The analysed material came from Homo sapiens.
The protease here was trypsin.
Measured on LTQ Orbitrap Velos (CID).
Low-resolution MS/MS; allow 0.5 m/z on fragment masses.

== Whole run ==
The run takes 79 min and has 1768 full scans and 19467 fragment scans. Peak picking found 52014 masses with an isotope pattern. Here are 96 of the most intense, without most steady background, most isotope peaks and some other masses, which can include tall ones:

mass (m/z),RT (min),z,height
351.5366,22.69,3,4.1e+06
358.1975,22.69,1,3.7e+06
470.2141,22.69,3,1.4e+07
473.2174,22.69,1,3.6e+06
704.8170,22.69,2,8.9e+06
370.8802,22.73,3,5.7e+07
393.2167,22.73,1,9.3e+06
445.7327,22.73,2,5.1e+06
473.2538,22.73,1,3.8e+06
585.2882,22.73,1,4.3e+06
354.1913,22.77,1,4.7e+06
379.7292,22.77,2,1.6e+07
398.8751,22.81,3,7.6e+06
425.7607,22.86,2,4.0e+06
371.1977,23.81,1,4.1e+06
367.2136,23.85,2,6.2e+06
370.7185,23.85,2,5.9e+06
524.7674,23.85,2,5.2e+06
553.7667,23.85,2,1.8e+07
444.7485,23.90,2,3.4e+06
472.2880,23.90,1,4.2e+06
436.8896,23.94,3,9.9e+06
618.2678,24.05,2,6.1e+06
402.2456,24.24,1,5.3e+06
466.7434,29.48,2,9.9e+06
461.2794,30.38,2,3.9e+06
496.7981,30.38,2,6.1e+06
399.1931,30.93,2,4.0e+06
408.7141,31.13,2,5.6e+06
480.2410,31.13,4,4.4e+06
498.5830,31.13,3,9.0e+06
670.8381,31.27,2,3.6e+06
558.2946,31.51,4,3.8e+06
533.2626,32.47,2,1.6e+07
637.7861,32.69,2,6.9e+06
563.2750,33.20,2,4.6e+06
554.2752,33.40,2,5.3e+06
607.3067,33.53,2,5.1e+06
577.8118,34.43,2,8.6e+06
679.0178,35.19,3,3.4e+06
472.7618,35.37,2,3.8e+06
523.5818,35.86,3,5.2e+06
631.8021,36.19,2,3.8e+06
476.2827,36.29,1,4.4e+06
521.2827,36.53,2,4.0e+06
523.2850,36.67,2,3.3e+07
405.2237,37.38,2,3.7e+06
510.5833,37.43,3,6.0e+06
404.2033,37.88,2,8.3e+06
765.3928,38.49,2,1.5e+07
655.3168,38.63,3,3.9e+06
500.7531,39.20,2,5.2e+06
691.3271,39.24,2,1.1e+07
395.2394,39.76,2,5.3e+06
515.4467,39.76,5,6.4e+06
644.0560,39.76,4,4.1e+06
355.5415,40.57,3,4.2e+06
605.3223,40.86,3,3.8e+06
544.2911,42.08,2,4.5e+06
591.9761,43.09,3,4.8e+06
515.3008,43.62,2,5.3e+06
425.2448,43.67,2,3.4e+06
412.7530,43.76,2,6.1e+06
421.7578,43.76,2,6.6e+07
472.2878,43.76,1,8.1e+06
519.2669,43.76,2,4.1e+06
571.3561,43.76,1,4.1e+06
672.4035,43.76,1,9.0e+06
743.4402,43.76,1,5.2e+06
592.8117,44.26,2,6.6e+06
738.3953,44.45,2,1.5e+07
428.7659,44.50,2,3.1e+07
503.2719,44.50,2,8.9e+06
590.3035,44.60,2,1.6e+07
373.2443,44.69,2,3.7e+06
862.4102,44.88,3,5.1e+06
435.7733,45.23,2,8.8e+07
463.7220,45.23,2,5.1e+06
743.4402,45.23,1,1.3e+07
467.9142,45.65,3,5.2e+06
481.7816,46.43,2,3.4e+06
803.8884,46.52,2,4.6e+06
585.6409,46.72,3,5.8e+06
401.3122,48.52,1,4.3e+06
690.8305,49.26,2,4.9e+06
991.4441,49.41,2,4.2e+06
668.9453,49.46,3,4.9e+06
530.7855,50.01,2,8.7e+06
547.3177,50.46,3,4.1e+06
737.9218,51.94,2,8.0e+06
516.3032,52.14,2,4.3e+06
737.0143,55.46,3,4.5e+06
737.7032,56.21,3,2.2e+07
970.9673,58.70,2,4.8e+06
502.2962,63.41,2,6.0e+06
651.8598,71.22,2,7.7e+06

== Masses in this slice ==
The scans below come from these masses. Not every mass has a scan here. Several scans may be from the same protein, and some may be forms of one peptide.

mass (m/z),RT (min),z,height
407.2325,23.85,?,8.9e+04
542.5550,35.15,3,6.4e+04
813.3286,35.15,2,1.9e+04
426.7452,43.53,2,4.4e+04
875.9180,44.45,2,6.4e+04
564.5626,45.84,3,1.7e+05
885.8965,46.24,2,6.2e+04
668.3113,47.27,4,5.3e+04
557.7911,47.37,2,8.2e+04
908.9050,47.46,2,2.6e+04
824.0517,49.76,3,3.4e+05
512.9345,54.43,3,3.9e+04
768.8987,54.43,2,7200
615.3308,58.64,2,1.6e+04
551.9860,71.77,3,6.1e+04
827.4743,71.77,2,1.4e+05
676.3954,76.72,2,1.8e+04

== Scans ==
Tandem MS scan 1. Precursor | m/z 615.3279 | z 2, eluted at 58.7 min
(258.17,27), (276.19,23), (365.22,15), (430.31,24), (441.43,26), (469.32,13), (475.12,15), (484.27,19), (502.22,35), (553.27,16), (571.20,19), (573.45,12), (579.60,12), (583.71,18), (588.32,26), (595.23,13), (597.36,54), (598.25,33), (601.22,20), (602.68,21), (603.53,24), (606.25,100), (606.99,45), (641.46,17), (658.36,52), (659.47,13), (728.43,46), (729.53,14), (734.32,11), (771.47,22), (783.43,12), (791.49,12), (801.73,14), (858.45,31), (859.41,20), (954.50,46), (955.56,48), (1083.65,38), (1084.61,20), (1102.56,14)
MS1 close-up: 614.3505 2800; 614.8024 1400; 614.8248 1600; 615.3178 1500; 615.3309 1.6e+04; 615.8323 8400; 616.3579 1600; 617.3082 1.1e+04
Labelled peaks:
- y2 +EK, 276.19
- y4 +PE, 502.22
- y5 +R, 658.36
- y6 +L, 771.47
- y7 +S, 858.45
- b6, 728.43
- b8 +PE, 954.50
- b9 +E, 1083.65
- y2-18, 258.17
- y4-18, 484.27
- parent-18^2, 606.25
- y5 iso1, 659.47
- b6 iso1, 729.53
- y7 iso1, 859.41
- b9 iso1, 1084.61
Best match: [Gln->pyro-Glu]-QFLSLRPEEK
Assignment confidence: 99%
Runners-up: -
Protein: ATP-dependent DNA helicase Q4 (RECQL4, O94761)

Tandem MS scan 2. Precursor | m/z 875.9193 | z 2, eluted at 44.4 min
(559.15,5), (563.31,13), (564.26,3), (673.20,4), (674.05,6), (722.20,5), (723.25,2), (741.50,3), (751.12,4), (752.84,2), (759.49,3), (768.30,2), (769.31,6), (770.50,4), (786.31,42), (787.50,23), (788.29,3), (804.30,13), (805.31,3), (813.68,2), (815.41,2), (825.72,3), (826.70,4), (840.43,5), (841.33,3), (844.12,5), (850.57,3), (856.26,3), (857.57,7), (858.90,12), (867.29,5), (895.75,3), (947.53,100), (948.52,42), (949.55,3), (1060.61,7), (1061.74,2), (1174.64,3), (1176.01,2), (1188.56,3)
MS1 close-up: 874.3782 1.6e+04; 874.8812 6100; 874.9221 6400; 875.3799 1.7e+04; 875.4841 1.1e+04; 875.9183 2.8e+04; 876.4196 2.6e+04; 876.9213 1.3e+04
Labelled peaks:
- y5, 563.31
- y8 +STV, 850.57
- y9 +P, 947.53
- y10 +I, 1060.61
- y11 +N, 1174.64
- b7, 804.30
- b11, 1188.56
- b5-18, 559.15
- b6-18, 673.20
- b7-18, 786.31
- y5 iso1, 564.26
- b7-18 iso1, 787.50
- b7 iso1, 805.31
- y9 iso1, 948.52
- y10 iso1, 1061.74
Best match: EM[Oxidation]GNENIPSTVSTISR
Assignment confidence: 90%
Runners-up: -
Protein: Breast cancer type 1 susceptibility protein (BRCA1, P38398)

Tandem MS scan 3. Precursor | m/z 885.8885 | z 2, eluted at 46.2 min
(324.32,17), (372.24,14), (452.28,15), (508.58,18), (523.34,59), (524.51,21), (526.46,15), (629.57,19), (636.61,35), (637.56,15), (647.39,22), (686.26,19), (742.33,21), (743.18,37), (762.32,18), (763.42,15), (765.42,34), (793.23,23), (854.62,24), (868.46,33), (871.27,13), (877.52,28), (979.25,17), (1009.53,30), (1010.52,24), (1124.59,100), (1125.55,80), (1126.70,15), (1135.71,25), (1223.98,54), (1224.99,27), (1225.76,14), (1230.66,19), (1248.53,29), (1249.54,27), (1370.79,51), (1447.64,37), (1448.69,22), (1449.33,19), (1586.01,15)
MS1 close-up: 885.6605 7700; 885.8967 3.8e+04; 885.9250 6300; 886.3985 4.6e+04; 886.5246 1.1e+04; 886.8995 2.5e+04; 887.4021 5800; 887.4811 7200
Labelled peaks:
- y3 +HPA, 324.32
- y4 +Q, 452.28
- y5 +A, 523.34
- y6 +L, 636.61
- y7 +E, 765.42
- y9 +DE, 1009.53
- y10 +D, 1124.59
- y11 +V, 1223.98
- y12 +M[Oxidation], 1370.79
- y12^2, 686.26
- y13^2 +I, 742.33
- b6, 647.39
- b7 +D, 762.32
- b10 +DEE, 1135.71
- b11 +L, 1248.53
- b13 +AQ, 1447.64
- b14^2 +H, 793.23
- b6-18, 629.57
- b11-18, 1230.66
- y5 iso1, 524.51
- y6 iso1, 637.56
- y9 iso1, 1010.52
- y10 iso1, 1125.55
- y11 iso1, 1224.99
- b11 iso1, 1249.54
- b13 iso1, 1448.69
Best match: ASEIM[Oxidation]VDDEELAQHPA
Assignment confidence: 99%
Runners-up: -
Protein: pre-rRNA 2'-O-ribose RNA methyltransferase FTSJ3 (FTSJ3, Q8IY81)

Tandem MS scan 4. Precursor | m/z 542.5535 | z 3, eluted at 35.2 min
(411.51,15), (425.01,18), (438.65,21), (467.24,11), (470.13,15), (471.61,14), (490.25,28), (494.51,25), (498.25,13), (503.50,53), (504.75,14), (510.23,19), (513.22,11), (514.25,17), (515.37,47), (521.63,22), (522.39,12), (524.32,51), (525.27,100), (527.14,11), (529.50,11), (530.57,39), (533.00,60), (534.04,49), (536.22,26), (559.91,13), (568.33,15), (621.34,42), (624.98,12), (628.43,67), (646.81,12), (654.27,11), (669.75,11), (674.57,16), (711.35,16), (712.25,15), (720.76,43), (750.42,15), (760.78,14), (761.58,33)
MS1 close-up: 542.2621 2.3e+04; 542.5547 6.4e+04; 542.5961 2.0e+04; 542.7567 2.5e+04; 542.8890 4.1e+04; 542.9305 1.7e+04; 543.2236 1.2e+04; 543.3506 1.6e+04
Labelled peaks:
- y4, 490.25
- y5 +M, 621.34
- y6 +E, 750.42
- y10^2, 646.81
- y11^2 +M[Oxidation], 720.76
- b7^2, 438.65
- b8^2 +E, 503.50
Best match: DAM[Oxidation]HEM[Oxidation]EEMIETK
Assignment confidence: 99%
Runners-up: -
Protein: Nucleolar protein 14 (NOP14, P78316)

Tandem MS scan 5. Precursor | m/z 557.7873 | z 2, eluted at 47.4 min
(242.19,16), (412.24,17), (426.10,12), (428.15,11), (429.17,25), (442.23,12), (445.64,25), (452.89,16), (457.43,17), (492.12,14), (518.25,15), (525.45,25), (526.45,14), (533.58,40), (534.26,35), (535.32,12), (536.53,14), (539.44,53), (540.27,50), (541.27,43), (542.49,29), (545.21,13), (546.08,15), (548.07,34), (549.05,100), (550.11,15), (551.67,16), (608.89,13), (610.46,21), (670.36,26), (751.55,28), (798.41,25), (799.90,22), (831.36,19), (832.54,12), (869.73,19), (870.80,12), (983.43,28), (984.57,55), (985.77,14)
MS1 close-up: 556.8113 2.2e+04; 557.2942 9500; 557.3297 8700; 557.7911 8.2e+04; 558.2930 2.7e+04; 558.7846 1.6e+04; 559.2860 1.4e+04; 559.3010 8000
Labelled peaks:
- y7, 831.36
- b4, 412.24
- b6 +EE, 670.36
- b7 +Q, 798.41
- b9 +AN, 983.43
- parent-18^2, 549.05
- y7 iso1, 832.54
Best match: AVLQEEQANL
Assignment confidence: 99%
Runners-up: -
Protein: pre-rRNA 2'-O-ribose RNA methyltransferase FTSJ3 (FTSJ3, Q8IY81)

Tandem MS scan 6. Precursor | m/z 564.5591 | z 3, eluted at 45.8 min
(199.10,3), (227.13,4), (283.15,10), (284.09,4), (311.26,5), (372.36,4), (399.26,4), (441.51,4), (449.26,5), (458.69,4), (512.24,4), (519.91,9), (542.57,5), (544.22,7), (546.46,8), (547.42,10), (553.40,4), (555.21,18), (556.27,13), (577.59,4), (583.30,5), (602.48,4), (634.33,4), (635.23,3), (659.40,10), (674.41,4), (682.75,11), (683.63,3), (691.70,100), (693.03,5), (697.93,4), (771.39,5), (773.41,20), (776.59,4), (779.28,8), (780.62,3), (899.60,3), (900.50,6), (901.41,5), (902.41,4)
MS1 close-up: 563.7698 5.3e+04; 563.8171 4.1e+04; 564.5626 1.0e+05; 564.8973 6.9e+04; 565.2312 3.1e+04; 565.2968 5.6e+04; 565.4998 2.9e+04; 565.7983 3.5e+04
Labelled peaks:
- y3 +SHR, 399.26
- y4 +F, 546.46
- y6 +DD, 776.59
- y8^2 +FD, 519.91
- y9^2 +D, 577.59
- y10^2 +N, 634.33
- y11^2 +N, 691.70
- b2 +FY, 311.26
- a2, 283.15
Best match: FYNNDFDDDFSHR
Assignment confidence: 99%
Runners-up: -
Protein: Deoxynucleotidyltransferase terminal-interacting protein 2 (DNTTIP2, Q5QJE6)

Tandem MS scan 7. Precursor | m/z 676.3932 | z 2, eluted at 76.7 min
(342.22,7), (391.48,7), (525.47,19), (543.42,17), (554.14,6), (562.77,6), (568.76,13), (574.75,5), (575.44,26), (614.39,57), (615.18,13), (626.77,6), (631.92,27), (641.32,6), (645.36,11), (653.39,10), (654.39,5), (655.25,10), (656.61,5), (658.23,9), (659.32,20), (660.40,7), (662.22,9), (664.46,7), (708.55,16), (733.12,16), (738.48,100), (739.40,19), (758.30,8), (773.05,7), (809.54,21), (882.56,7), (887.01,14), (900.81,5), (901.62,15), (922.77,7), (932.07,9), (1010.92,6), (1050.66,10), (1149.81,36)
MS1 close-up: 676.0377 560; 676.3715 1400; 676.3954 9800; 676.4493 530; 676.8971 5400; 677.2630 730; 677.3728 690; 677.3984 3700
Labelled peaks:
- y6, 543.42
- y7 +A, 614.39
- b3 +ILD, 342.22
- b7, 738.48
- b8 +A, 809.54
- b9 +L, 922.77
- b11 +GA, 1050.66
- b12 +V, 1149.81
- y6-18, 525.47
- b7 iso1, 739.40
Best match: ILDPEGLALGAVIA
Assignment confidence: 99%
Runners-up: -
Protein: pre-rRNA 2'-O-ribose RNA methyltransferase FTSJ3 (FTSJ3, Q8IY81)

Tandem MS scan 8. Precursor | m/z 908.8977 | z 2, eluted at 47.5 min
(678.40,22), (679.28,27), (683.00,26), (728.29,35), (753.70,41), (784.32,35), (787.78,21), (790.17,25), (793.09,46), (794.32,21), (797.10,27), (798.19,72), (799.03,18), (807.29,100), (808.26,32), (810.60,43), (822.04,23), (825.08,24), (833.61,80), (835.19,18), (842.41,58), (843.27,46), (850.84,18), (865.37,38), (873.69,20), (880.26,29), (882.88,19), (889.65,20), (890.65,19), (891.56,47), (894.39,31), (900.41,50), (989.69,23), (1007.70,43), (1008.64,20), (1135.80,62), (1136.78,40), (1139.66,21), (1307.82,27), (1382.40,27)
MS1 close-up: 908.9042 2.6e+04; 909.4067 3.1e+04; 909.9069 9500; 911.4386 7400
Labelled peaks:
- y8, 810.60
- y11 +EVT, 1139.66
- b6, 678.40
- b9 +EVT, 1007.70
- b10 +Q, 1135.80
- b12 +GD, 1307.82
- b13^2 +M[Oxidation], 728.29
- b8-17, 889.65
- b9-18, 989.69
- b15^2 or b7, 807.29
- b9 iso1, 1008.64
- b10 iso1, 1136.78
Best match: GHQLLEEVTQGDM[Oxidation]SAAD
Assignment confidence: 99%
Runners-up: -
Protein: pre-rRNA 2'-O-ribose RNA methyltransferase FTSJ3 (FTSJ3, Q8IY81)

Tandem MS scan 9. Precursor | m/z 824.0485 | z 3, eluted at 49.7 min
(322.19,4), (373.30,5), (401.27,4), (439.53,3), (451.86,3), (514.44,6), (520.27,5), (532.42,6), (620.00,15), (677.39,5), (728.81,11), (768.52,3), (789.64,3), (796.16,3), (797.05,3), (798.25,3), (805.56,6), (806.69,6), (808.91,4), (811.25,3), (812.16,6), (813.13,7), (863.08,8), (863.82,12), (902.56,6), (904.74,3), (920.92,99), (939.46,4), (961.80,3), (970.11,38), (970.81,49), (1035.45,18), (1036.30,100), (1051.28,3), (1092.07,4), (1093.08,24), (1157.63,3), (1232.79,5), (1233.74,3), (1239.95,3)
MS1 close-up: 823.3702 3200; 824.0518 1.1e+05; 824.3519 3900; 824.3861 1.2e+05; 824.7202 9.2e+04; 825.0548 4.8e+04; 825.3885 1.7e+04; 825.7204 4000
Labelled peaks:
- y8, 902.56
- y8^2, 451.86
- y11^2 +AQH, 620.00
- y15^2, 863.08
- y18^2 +MVD, 1035.45
- y19^3 +I, 728.81
- b4, 401.27
- b11, 1232.79
- a4, 373.30
- y17^2 or b18^2, 970.11
- b11 iso1, 1233.74
Best match: ASEIMVDDEELAQHPATTEDIR
Assignment confidence: 90%
Runners-up: -
Protein: pre-rRNA 2'-O-ribose RNA methyltransferase FTSJ3 (FTSJ3, Q8IY81)

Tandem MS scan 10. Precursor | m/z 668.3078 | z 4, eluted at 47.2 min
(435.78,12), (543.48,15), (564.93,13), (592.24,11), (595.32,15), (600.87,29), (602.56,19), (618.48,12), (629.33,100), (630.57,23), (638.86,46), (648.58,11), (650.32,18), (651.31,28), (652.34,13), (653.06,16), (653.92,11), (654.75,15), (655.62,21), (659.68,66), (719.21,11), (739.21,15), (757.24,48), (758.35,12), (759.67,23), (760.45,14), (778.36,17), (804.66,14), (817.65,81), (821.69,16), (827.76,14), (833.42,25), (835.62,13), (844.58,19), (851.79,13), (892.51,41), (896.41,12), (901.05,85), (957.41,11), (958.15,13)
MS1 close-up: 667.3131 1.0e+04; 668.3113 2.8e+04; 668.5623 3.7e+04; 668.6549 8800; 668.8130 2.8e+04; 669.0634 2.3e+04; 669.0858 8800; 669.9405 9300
Labelled peaks:
- y5, 629.33
- y6 +Q, 757.24
- y7^2 +I, 435.78
- y14^2, 827.76
- y15^2 +H, 896.41
- b5, 653.06
- b14^2, 844.58
- b15^2 +I, 901.05
- b16^2 +I, 957.41
- b16^3, 638.86
- y6-18, 739.21
- y6 iso1, 758.35
Best match: KENNS[Phospho]PEHLKDEVSIIQSM[Oxidation]GYR
Assignment confidence: 85%
Runners-up: -
Protein: Breast cancer type 1 susceptibility protein (BRCA1, P38398)

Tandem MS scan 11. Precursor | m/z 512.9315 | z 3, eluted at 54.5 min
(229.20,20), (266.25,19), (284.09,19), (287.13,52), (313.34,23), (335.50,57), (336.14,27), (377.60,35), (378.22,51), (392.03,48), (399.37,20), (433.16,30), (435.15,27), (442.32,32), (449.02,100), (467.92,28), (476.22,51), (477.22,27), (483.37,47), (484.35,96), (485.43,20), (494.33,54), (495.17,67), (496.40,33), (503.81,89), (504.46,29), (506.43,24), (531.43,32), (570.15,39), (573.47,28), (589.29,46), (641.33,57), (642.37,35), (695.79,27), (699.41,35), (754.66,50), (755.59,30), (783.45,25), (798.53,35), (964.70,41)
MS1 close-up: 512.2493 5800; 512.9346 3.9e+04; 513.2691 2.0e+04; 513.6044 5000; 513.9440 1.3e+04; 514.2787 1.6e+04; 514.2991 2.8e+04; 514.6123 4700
Labelled peaks:
- y4, 570.15
- y5 +A, 641.33
- y6 +L, 754.66
- y8 +PI, 964.70
- y9^2 +P, 531.43
- b5, 476.22
- b6 +P, 573.47
- b6^2, 287.13
- b7^2 +P, 335.50
- b8 +I, 783.45
- b9^2 +L, 449.02
- b10^2 +A, 484.35
- b13^2 +EM[Oxidation]F, 695.79
- y6 iso1, 755.59
Best match: HSPPGPPILAEM[Oxidation]FK
Assignment confidence: 99%
Runners-up: -
Protein: Obscurin-like protein 1 (OBSL1, O75147)

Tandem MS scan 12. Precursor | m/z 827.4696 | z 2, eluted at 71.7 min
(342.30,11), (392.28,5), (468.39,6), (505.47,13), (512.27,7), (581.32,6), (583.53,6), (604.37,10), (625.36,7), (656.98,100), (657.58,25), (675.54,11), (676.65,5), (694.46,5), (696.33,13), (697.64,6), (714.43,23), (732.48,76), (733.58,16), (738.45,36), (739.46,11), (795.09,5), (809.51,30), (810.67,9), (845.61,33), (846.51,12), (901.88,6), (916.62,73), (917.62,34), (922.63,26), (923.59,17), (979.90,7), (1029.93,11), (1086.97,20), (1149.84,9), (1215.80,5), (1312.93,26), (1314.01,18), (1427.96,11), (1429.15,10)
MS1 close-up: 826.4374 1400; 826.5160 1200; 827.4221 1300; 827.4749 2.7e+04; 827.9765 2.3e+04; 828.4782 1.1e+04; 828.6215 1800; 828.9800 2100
Against scan 7, this peptide measures about 302.15 Da heavier. Recurring here: that scan's b3, b7, b8, b9 and b12. Shifted by that mass: scan 7's y6 to 845.61 (y9 here), y7 to 916.62 (y10 here).
Labelled peaks:
- y4, 392.28
- y5 +I, 505.47
- y6 +V, 604.37
- y7 +A, 675.54
- y8 +G, 732.48
- y9 +L, 845.61
- y10 +A, 916.62
- y13 +EGL, 1215.80
- y14 +P, 1312.93
- y14^2, 656.98
- y15 +D, 1427.96
- b3 +ILD, 342.30
- b6 +PEG, 625.36
- b7 +L, 738.45
- b8 +A, 809.51
- b9 +L, 922.63
- b12 +GAV, 1149.84
- y15^2 or y8-18, 714.43
- y7 iso1, 676.65
- y8 iso1, 733.58
- b7 iso1, 739.46
- b8 iso1, 810.67
- y9 iso1, 846.51
- y10 iso1, 917.62
- b9 iso1, 923.59
- y14 iso1, 1314.01
- y15 iso1, 1429.15
Best match: ILDPEGLALGAVIASSK
Assignment confidence: 99%
Runners-up: -
Protein: pre-rRNA 2'-O-ribose RNA methyltransferase FTSJ3 (FTSJ3, Q8IY81)

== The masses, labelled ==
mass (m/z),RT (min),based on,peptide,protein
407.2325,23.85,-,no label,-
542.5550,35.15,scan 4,DAM[Oxidation]HEM[Oxidation]EEMIETK,NOP14
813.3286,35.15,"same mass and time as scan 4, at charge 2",DAM[Oxidation]HEM[Oxidation]EEMIETK,NOP14
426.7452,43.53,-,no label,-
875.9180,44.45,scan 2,EM[Oxidation]GNENIPSTVSTISR,BRCA1
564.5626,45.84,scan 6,FYNNDFDDDFSHR,DNTTIP2
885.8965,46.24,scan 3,ASEIM[Oxidation]VDDEELAQHPA,FTSJ3
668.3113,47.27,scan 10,KENNS[Phospho]PEHLKDEVSIIQSM[Oxidation]GYR,BRCA1
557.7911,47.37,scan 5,AVLQEEQANL,FTSJ3
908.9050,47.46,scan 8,GHQLLEEVTQGDM[Oxidation]SAAD,FTSJ3
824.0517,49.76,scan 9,ASEIMVDDEELAQHPATTEDIR,FTSJ3
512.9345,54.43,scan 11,HSPPGPPILAEM[Oxidation]FK,OBSL1
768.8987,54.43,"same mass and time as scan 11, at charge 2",HSPPGPPILAEM[Oxidation]FK,OBSL1
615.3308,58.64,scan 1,[Gln->pyro-Glu]-QFLSLRPEEK,RECQL4
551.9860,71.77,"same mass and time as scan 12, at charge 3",ILDPEGLALGAVIASSK,FTSJ3
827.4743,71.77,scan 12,ILDPEGLALGAVIASSK,FTSJ3
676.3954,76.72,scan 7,ILDPEGLALGAVIA,FTSJ3

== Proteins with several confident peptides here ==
- Scans 2 and 10: 2 peptides of Breast cancer type 1 susceptibility protein (BRCA1, P38398). These scans cover residues 110-131 and 1013-1028 of its 1863 residues.
- Scans 3, 5, 7, 8, 9 and 12: 6 peptides of pre-rRNA 2'-O-ribose RNA methyltransferase FTSJ3 (FTSJ3, Q8IY81). These scans cover residues 270-291, 428-444, 519-528 and 662-678 of its 847 residues.